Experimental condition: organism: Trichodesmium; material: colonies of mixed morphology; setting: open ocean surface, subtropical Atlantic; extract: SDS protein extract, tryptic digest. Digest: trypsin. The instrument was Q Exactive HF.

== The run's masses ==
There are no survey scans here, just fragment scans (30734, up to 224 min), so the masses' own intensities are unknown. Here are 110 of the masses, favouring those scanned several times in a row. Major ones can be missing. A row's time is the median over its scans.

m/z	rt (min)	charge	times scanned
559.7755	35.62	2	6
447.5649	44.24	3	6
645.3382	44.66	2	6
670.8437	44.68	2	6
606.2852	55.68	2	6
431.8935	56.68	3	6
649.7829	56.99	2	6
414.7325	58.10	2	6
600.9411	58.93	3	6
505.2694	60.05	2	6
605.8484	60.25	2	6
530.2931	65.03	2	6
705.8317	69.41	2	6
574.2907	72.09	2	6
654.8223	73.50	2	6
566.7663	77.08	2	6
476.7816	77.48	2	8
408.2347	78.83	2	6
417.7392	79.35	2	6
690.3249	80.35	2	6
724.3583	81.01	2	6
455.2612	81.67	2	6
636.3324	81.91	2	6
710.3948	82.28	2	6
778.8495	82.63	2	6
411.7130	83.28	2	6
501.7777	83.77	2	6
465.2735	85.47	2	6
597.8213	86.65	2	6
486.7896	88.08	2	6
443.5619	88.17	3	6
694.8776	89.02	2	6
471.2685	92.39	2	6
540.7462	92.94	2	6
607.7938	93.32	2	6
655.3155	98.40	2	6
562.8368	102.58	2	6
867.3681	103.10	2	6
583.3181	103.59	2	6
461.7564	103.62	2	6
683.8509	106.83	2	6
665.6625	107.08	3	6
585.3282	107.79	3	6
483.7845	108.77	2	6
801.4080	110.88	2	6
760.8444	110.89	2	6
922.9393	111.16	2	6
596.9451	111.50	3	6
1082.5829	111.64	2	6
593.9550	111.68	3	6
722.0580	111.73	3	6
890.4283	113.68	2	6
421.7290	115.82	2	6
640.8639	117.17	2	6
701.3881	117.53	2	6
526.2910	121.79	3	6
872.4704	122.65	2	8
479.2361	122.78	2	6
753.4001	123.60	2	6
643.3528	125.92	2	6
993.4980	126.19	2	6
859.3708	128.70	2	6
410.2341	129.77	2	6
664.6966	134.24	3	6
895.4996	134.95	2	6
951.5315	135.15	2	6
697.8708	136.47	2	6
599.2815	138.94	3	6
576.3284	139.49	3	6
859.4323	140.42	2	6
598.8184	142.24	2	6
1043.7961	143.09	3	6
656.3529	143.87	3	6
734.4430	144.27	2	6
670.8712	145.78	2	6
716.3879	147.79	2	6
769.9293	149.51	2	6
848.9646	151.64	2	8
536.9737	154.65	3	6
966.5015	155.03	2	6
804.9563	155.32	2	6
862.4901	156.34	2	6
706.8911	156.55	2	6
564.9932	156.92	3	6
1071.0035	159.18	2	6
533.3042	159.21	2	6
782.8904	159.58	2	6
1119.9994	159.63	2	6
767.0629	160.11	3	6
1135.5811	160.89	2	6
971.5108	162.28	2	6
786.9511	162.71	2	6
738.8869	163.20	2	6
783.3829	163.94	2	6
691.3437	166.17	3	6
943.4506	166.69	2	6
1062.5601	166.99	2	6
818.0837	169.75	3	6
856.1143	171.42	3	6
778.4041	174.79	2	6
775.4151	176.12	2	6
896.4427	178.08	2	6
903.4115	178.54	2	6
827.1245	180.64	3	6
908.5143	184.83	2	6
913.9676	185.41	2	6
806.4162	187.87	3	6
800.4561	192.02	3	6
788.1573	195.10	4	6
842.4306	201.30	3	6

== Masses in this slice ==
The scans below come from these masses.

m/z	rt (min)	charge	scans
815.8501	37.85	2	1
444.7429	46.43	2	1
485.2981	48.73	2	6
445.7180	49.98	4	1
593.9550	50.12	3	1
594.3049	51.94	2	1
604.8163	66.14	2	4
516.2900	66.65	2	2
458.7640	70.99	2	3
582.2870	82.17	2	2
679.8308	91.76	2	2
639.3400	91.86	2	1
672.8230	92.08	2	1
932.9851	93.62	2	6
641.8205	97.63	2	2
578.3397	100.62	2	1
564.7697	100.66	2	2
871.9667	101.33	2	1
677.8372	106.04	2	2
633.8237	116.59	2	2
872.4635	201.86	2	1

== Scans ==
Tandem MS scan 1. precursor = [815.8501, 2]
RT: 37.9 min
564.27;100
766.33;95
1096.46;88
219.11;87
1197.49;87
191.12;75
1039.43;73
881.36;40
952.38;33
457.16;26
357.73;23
Best hit: AFAGSTGSADSDGGTSSR 90%
Marked peaks: 564.27 y6+, 766.33 y8+, 881.36 y9+, 952.38 y10+, 1039.43 y11+, 1096.46 y12+, 1197.49 y13+, 219.11 b2+, 191.12 a2+

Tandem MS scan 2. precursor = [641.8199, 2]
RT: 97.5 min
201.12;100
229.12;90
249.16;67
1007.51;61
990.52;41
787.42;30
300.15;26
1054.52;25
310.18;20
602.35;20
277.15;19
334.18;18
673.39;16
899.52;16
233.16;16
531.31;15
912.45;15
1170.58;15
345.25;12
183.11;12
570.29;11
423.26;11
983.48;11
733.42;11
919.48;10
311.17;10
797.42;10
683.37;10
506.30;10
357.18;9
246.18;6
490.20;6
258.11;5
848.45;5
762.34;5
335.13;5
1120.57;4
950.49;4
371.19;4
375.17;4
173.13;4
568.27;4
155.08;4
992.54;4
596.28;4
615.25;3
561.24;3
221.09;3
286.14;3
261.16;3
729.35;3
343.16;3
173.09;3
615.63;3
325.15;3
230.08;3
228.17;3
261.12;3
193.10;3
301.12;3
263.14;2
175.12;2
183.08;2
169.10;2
Best hit: VEAADNLM[Oxidation]IYK 99%
Marked peaks: 310.18 y2+, 423.26 y3+, 570.29 y4+, 683.37 y5+, 797.42 y6+, 912.45 y7+, 983.48 y8+, 1054.52 y9+, 229.12 b2+, 300.15 b3+, 371.19 b4+, 506.30 y4-CH4SO+, 733.42 y6-CH4SO+, 848.45 y7-CH4SO+, 919.48 y8-CH4SO+, 990.52 y9-CH4SO+, 201.12 a2+, 258.11 AAD internal, 343.16 DNL internal, 375.17 NLM[Oxidation] internal

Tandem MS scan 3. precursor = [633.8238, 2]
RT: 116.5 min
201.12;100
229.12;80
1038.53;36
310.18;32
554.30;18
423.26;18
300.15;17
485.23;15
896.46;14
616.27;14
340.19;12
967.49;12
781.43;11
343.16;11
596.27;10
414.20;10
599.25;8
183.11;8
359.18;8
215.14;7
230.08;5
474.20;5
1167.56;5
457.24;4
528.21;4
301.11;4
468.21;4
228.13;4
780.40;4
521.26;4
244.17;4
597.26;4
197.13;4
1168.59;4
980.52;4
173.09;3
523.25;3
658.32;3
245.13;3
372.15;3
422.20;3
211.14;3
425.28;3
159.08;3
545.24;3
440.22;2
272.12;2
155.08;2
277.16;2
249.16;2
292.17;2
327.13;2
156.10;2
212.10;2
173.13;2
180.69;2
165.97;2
Compared with scan 2, the neutral mass is about 15.99 Da lighter. Recurring here: that scan's b2+, b3+, y2+ and y3+. Shifted by that mass: scan 2's y4+ to 554.30, y6+ to 781.43, y7+ to 896.46, y8+ to 967.49, y9+ to 1038.53.
Best hit: VEAADNLMIYK 99%
Marked peaks: 310.18 y2+, 423.26 y3+, 554.30 y4+, 781.43 y6+, 896.46 y7+, 967.49 y8+, 1038.53 y9+, 1167.56 y10+, 229.12 b2+, 300.15 b3+, 292.17 y2-H2O+, 440.22 y7-NH3++, 468.21 b5-H2O+, 201.12 a2+, 228.13 NL internal, 230.08 DN internal, 245.13 LM internal, 249.16 IY-CO internal, 272.12 EAA internal, 277.16 IY internal, 301.11 ADN internal, 343.16 DNL internal, 359.18 NLM internal, 372.15 AADN internal, 414.20 ADNL internal, 474.20 DNLM internal

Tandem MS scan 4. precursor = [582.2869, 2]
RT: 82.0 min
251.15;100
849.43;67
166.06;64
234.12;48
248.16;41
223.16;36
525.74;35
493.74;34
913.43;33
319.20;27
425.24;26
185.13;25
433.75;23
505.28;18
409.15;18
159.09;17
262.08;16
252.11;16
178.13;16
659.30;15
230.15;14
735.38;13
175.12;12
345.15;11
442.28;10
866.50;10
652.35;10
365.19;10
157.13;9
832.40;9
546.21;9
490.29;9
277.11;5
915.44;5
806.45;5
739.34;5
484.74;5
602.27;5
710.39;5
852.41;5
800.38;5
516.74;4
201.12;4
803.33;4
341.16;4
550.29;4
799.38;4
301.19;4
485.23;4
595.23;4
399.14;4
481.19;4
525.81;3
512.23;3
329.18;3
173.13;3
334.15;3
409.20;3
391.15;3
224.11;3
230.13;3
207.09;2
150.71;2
Best hit: IHNM[Oxidation]FWATK 99%
Marked peaks: 248.16 y2+, 319.20 y3+, 505.28 y4+, 652.35 y5+, 799.38 y6+, 913.43 y7+, 525.74 y8++, 251.15 b2+, 365.19 b3+, 512.23 b4+, 659.30 b5+, 230.15 y2-H2O+, 301.19 y3-H2O+, 735.38 y6-CH4SO+, 493.74 y8-CH4SO++, 516.74 y8-H2O++, 852.41 b7-CH4SO+, 223.16 a2+, 550.29 prec-CH4SO++, 224.11 HN-CO internal, 252.11 HN internal, 262.08 NM[Oxidation] internal, 399.14 HNM[Oxidation] internal, 481.19 M[Oxidation]FW internal, 546.21 HNM[Oxidation]F internal, 159.09 immonium W

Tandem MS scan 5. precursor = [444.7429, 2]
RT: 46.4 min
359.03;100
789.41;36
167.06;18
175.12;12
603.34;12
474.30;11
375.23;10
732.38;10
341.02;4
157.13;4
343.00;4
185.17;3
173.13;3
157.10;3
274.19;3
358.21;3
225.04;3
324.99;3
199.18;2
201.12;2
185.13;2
Best hit: VGEEVLSR 99%
Marked peaks: 175.12 y1+, 375.23 y3+, 474.30 y4+, 603.34 y5+, 732.38 y6+, 789.41 y7+, 157.10 b2+, 358.21 y3-NH3+

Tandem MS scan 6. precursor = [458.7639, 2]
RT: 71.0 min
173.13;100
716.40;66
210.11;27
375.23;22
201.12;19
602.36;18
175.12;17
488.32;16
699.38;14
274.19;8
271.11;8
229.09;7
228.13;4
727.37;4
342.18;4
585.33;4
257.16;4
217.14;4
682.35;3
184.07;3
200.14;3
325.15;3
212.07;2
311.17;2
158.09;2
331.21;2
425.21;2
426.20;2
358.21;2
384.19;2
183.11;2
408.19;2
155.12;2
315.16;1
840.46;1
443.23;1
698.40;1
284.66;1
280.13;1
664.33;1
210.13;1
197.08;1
Best hit: SLNNLTVR 99%
Marked peaks: 175.12 y1+, 274.19 y2+, 375.23 y3+, 488.32 y4+, 602.36 y5+, 716.40 y6+, 201.12 b2+, 315.16 b3+, 158.09 y1-NH3+, 257.16 y2-NH3+, 358.21 y3-NH3+, 585.33 y5-NH3+, 698.40 y6-H2O+, 699.38 y6-NH3+, 183.11 b2-H2O+, 173.13 a2+, 200.14 LN-CO internal, 228.13 LN internal, 229.09 NN internal, 342.18 LNN internal, 443.23 NNLT internal

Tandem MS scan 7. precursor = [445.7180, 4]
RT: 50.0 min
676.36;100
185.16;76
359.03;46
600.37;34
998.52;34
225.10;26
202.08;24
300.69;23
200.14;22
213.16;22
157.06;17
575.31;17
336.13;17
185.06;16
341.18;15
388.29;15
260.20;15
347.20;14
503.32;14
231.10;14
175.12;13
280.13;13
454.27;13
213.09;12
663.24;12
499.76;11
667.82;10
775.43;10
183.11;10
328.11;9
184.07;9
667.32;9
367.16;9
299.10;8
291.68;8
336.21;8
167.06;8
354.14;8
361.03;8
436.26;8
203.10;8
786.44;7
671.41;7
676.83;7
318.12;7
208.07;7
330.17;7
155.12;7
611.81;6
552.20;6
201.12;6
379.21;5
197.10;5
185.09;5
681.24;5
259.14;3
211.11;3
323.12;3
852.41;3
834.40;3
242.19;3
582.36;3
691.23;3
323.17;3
Best hit: SNNIESHPDDAPDKLK 99%
Marked peaks: 260.20 y2+, 388.29 y3+, 503.32 y4+, 600.37 y5+, 300.69 y5++, 671.41 y6+, 336.21 y6++, 786.44 y7+, 998.52 y9+, 499.76 y9++, 611.81 y11++, 202.08 b2+, 242.19 y2-H2O+, 582.36 y5-H2O+, 291.68 y5-H2O++, 667.32 y12-H2O++, 667.82 y12-NH3++, 184.07 b2-H2O+, 185.06 b2-NH3+, 299.10 b3-NH3+, 328.11 PDD internal, 336.13 ESH-H2O internal, 341.18 PDK internal, 354.14 ESH internal, 454.27 PDKL internal

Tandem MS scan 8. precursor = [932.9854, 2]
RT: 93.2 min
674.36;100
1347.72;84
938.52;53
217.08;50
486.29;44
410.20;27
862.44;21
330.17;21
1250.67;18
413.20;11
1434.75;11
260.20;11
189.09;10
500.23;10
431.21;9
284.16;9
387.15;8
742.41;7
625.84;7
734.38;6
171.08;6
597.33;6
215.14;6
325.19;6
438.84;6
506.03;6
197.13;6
Best hit: SEITSPPSQPVQQPELK 99%
Marked peaks: 260.20 y2+, 486.29 y4+, 742.41 y6+, 938.52 y8+, 1250.67 y11+, 625.84 y11++, 1347.72 y12+, 674.36 y12++, 1434.75 y13+, 217.08 b2+, 330.17 b3+, 431.21 b4+, 597.33 y5-NH3+, 413.20 b4-H2O+, 500.23 b5-H2O+, 189.09 a2+, 197.13 PV internal, 215.14 IT internal, 325.19 QPV internal, 410.20 PPSQ internal

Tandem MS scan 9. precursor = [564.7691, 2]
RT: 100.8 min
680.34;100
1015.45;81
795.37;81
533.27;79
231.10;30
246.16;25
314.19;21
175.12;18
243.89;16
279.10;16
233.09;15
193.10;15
Best hit: LGYDFGTEAR 99%
Marked peaks: 175.12 y1+, 246.16 y2+, 533.27 y5+, 680.34 y6+, 795.37 y7+, 1015.45 y9+, 231.10 TE internal, 279.10 YD internal

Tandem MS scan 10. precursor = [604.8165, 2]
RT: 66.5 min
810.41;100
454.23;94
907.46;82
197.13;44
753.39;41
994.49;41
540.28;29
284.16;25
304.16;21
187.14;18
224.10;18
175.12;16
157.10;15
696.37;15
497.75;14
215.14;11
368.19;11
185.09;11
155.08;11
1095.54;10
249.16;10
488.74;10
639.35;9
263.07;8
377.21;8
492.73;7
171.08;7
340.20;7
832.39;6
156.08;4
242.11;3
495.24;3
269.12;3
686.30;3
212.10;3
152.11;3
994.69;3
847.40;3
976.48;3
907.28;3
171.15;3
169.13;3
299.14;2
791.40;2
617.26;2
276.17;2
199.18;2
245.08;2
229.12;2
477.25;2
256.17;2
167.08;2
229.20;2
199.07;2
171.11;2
Best hit: LTSPGGGVYTTR 99%
Marked peaks: 175.12 y1+, 276.17 y2+, 377.21 y3+, 540.28 y4+, 639.35 y5+, 696.37 y6+, 753.39 y7+, 810.41 y8+, 907.46 y9+, 454.23 y9++, 994.49 y10+, 497.75 y10++, 1095.54 y11+, 215.14 b2+, 368.19 y7-H2O++, 976.48 y10-H2O+, 488.74 y10-H2O++, 197.13 b2-H2O+, 284.16 b3-H2O+, 187.14 a2+, 155.08 PG internal, 157.10 GV internal, 167.08 SP-H2O internal, 185.09 SP internal, 212.10 PGG internal, 224.10 SPG-H2O internal, 242.11 SPG internal, 269.12 PGGG internal, 299.14 SPGG internal

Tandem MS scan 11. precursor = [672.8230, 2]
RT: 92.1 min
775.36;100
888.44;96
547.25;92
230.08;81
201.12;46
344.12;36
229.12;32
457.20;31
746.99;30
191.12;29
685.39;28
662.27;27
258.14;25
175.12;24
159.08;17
Best hit: NDNLILDNEER 99%
Marked peaks: 175.12 y1+, 547.25 y4+, 662.27 y5+, 775.36 y6+, 888.44 y7+, 230.08 b2+, 344.12 b3+, 457.20 b4+, 201.12 LD-CO internal, 229.12 LD internal

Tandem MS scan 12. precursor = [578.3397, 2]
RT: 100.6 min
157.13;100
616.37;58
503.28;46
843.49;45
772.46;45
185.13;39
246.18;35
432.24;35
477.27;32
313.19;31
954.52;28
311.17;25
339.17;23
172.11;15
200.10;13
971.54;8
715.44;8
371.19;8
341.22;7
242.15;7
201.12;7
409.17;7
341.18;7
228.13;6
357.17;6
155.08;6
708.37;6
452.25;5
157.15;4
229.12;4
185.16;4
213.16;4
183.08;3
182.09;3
Best hit: AIQAGVLAGEVK 99%
Marked peaks: 246.18 y2+, 432.24 y4+, 503.28 y5+, 616.37 y6+, 715.44 y7+, 772.46 y8+, 843.49 y9+, 971.54 y10+, 185.13 b2+, 313.19 b3+, 954.52 y10-NH3+, 477.27 y10-H2O++, 157.13 a2+, 172.11 QA-CO internal, 185.16 VL-CO internal, 200.10 QA internal, 201.12 EV-CO internal, 213.16 VL internal, 228.13 AGV internal, 229.12 EV internal, 242.15 IQ internal, 341.22 AGVL internal, 357.17 AGEV internal, 371.19 LAGE internal

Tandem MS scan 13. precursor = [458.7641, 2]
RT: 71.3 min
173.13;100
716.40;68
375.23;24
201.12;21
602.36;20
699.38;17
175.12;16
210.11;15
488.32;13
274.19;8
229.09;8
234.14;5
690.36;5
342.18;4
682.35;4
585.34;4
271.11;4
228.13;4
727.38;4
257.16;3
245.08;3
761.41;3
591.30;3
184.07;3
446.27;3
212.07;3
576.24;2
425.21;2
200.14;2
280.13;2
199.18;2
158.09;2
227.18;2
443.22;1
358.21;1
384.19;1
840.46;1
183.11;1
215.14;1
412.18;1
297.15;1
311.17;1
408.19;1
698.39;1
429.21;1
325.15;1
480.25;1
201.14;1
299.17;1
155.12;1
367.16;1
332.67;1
The same precursor as scan 6 and at about the same time. The peaks in common include scan 6's b2+, y1+, y2+, y3+, y4+, y5+ and y6+.
Best hit: SLNNLTVR 99%
Marked peaks: 175.12 y1+, 274.19 y2+, 375.23 y3+, 488.32 y4+, 602.36 y5+, 716.40 y6+, 201.12 b2+, 429.21 b4+, 158.09 y1-NH3+, 257.16 y2-NH3+, 358.21 y3-NH3+, 585.34 y5-NH3+, 698.39 y6-H2O+, 699.38 y6-NH3+, 183.11 b2-H2O+, 297.15 b3-H2O+, 412.18 b4-NH3+, 173.13 a2+, 200.14 LN-CO internal, 215.14 LT internal, 228.13 LN internal, 229.09 NN internal, 342.18 LNN internal, 443.22 NNLT internal

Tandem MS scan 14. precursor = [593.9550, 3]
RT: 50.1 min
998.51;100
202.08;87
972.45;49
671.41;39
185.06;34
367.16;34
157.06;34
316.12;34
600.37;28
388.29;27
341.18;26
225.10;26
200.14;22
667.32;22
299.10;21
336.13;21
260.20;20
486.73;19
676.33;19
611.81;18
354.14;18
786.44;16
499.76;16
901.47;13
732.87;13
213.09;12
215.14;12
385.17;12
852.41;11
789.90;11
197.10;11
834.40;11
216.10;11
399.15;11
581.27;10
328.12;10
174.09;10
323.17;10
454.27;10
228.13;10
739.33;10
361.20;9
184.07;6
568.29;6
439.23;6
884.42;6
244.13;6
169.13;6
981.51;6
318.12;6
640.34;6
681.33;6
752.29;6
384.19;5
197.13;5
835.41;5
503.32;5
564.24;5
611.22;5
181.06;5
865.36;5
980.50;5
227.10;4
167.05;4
The same neutral mass as scan 7, at another charge and at about the same time. Recurring here: that scan's y3+, y4+, y5+, y6+, y7+, y9+, y9++ and y11++.
Best hit: SNNIESHPDDAPDKLK 99%
Marked peaks: 260.20 y2+, 388.29 y3+, 503.32 y4+, 600.37 y5+, 671.41 y6+, 786.44 y7+, 998.51 y9+, 499.76 y9++, 568.29 y10++, 611.81 y11++, 676.33 y12++, 732.87 y13++, 789.90 y14++, 202.08 b2+, 316.12 b3+, 980.50 y9-H2O+, 667.32 y12-H2O++, 184.07 b2-H2O+, 185.06 b2-NH3+, 299.10 b3-NH3+, 174.09 a2+, 197.10 SH-CO internal, 200.14 NI-CO internal, 213.09 PD internal, 225.10 SH internal, 228.13 NI internal, 244.13 DK internal, 328.12 PDD internal, 336.13 ESH-H2O internal, 341.18 PDK internal, 354.14 ESH internal, 399.15 PDDA internal, 454.27 PDKL internal

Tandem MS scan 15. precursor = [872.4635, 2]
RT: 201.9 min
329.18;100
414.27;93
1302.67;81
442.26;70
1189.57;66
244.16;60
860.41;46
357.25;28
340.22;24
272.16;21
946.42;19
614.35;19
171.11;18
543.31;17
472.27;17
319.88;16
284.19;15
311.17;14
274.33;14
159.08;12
Best hit: TGLGIITEVMDAADLPK 99%
Marked peaks: 244.16 y2+, 357.25 y3+, 472.27 y4+, 543.31 y5+, 614.35 y6+, 860.41 y8+, 1189.57 y11+, 1302.67 y12+, 159.08 b2+, 272.16 b3+, 329.18 b4+, 442.26 b5+, 340.22 y3-NH3+, 311.17 b4-H2O+, 414.27 a5+, 171.11 GL internal, 284.19 LGI internal

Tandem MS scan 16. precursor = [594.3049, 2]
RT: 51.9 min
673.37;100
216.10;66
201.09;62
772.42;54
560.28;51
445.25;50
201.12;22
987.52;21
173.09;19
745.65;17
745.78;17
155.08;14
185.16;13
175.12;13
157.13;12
Best hit: AESQVLDAQAR 99%
Marked peaks: 175.12 y1+, 445.25 y4+, 560.28 y5+, 673.37 y6+, 772.42 y7+, 987.52 y9+, 201.09 b2+, 173.09 a2+, 216.10 SQ internal

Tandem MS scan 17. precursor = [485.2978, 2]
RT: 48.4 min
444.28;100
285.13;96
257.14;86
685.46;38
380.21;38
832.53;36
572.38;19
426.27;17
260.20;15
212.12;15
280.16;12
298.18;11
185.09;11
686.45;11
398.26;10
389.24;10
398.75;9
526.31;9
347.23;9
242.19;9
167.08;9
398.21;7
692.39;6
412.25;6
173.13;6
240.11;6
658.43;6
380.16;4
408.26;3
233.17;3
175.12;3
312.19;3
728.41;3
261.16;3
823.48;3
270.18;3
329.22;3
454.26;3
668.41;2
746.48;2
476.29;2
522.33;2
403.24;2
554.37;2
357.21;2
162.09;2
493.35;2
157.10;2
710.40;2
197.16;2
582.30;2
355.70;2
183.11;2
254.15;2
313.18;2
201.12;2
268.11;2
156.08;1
Best hit: HFLKPSIK 99%
Marked peaks: 260.20 y2+, 347.23 y3+, 444.28 y4+, 572.38 y5+, 685.46 y6+, 832.53 y7+, 285.13 b2+, 398.21 b3+, 526.31 b4+, 312.19 b5++, 710.40 b6+, 355.70 b6++, 823.48 b7+, 412.25 b7++, 242.19 y2-H2O+, 329.22 y3-H2O+, 426.27 y4-H2O+, 554.37 y5-H2O+, 408.26 y7-NH3++, 380.21 b3-H2O+, 692.39 b6-H2O+, 403.24 b7-H2O++, 257.14 a2+, 476.29 prec-H2O++, 157.10 PS-CO internal, 167.08 PS-H2O internal, 173.13 SI-CO internal, 183.11 SI-H2O internal, 185.09 PS internal, 201.12 SI internal, 233.17 FL-CO internal, 261.16 FL internal, 280.16 PSI-H2O internal, 298.18 PSI internal, 313.18 KPS internal

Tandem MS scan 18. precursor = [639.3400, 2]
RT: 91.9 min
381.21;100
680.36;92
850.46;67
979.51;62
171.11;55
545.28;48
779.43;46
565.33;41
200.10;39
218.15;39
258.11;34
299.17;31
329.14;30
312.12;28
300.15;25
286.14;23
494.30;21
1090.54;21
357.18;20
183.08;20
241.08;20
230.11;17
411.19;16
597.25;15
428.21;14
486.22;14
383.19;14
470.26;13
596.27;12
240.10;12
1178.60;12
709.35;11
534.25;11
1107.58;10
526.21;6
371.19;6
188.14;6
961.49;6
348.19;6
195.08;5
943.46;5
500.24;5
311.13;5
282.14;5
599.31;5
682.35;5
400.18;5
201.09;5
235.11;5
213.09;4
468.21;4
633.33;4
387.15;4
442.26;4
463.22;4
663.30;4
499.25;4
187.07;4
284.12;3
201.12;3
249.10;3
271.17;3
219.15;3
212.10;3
Best hit: VAQEAVDAIYAK 99%
Marked peaks: 218.15 y2+, 381.21 y3+, 494.30 y4+, 565.33 y5+, 680.36 y6+, 779.43 y7+, 850.46 y8+, 979.51 y9+, 1178.60 y11+, 171.11 b2+, 299.17 b3+, 428.21 b4+, 499.25 b5+, 201.12 y2-NH3+, 961.49 y9-H2O+, 1090.54 y10-NH3+, 545.28 y10-H2O++, 282.14 b3-NH3+, 411.19 b4-NH3+, 271.17 a3+, 183.08 EA-H2O internal, 187.07 DA internal, 200.10 AQ internal, 201.09 EA internal, 230.11 QE-CO internal, 235.11 YA internal, 240.10 QE-H2O internal, 258.11 QE internal, 286.14 AVD internal, 300.15 EAV internal, 311.13 AQE-H2O internal, 329.14 AQE internal, 348.19 AIY internal, 357.18 AVDA internal, 400.18 AQEA internal, 463.22 DAIY internal

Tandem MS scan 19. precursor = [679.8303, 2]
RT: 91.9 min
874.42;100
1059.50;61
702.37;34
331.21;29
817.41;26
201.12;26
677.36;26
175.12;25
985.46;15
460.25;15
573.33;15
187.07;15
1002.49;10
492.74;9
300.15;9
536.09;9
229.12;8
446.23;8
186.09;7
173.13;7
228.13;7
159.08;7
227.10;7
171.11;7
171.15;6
Best hit: ADLGQGDELEGVR 99%
Marked peaks: 175.12 y1+, 331.21 y3+, 460.25 y4+, 573.33 y5+, 702.37 y6+, 817.41 y7+, 874.42 y8+, 1002.49 y9+, 1059.50 y10+, 187.07 b2+, 300.15 b3+, 985.46 y9-NH3+, 492.74 y9-H2O++, 159.08 a2+, 171.11 LG internal, 186.09 GQ internal, 201.12 DL-CO internal, 229.12 DL internal

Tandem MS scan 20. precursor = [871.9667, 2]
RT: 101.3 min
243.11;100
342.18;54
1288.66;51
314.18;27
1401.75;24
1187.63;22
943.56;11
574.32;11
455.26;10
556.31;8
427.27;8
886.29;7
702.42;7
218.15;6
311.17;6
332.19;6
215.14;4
Best hit: GGQVITEDAGLKLENAK 99%
Marked peaks: 218.15 y2+, 332.19 y3+, 574.32 y5+, 702.42 y6+, 943.56 y9+, 1187.63 y11+, 1288.66 y12+, 1401.75 y13+, 243.11 b3+, 342.18 b4+, 455.26 b5+, 556.31 b6+, 314.18 y3-H2O+, 427.27 a5+

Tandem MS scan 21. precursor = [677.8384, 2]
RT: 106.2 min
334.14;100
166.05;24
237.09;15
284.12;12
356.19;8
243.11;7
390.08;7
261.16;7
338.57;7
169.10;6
Best hit: QNLPVPGESVPAM[Oxidation] 90%
Marked peaks: 166.05 y1+, 237.09 y2+, 334.14 y3+, 243.11 b2+, 356.19 b3+, 169.10 PA internal, 284.12 PGE internal

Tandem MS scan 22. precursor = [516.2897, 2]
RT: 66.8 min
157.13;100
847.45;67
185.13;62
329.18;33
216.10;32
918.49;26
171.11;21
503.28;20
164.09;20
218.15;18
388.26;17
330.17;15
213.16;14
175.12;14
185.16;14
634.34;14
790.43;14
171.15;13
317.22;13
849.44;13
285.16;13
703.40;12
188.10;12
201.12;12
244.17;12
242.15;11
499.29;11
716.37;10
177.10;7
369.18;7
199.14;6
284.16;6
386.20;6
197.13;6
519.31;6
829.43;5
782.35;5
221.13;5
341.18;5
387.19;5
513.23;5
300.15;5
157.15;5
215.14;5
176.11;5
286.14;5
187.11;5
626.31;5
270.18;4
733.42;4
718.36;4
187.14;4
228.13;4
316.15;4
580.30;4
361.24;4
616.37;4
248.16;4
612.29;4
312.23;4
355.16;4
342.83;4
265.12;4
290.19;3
Best hit: LAGSSIDAVAK 99%
Marked peaks: 218.15 y2+, 317.22 y3+, 388.26 y4+, 503.28 y5+, 616.37 y6+, 703.40 y7+, 790.43 y8+, 847.45 y9+, 918.49 y10+, 185.13 b2+, 242.15 b3+, 329.18 b4+, 201.12 y2-NH3+, 829.43 y9-H2O+, 626.31 b7-H2O+, 157.13 a2+, 171.11 AV internal, 216.10 AGS internal, 286.14 DAV internal, 300.15 IDA internal, 316.15 SID internal, 387.19 SIDA internal

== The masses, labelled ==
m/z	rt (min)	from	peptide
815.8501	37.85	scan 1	AFAGSTGSADSDGGTSSR
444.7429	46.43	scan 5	VGEEVLSR
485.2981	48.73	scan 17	HFLKPSIK
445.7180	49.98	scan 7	SNNIESHPDDAPDKLK
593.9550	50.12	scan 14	SNNIESHPDDAPDKLK
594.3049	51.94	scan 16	AESQVLDAQAR
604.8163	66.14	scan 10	LTSPGGGVYTTR
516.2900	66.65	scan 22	LAGSSIDAVAK
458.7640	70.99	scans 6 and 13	SLNNLTVR
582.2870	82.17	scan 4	IHNM[Oxidation]FWATK
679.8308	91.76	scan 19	ADLGQGDELEGVR
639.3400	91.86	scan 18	VAQEAVDAIYAK
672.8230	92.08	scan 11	NDNLILDNEER
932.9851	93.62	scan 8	SEITSPPSQPVQQPELK
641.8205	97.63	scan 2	VEAADNLM[Oxidation]IYK
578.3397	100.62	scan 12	AIQAGVLAGEVK
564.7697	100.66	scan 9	LGYDFGTEAR
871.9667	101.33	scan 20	GGQVITEDAGLKLENAK
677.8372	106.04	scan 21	QNLPVPGESVPAM[Oxidation]
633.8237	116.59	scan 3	VEAADNLMIYK
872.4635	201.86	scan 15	TGLGIITEVMDAADLPK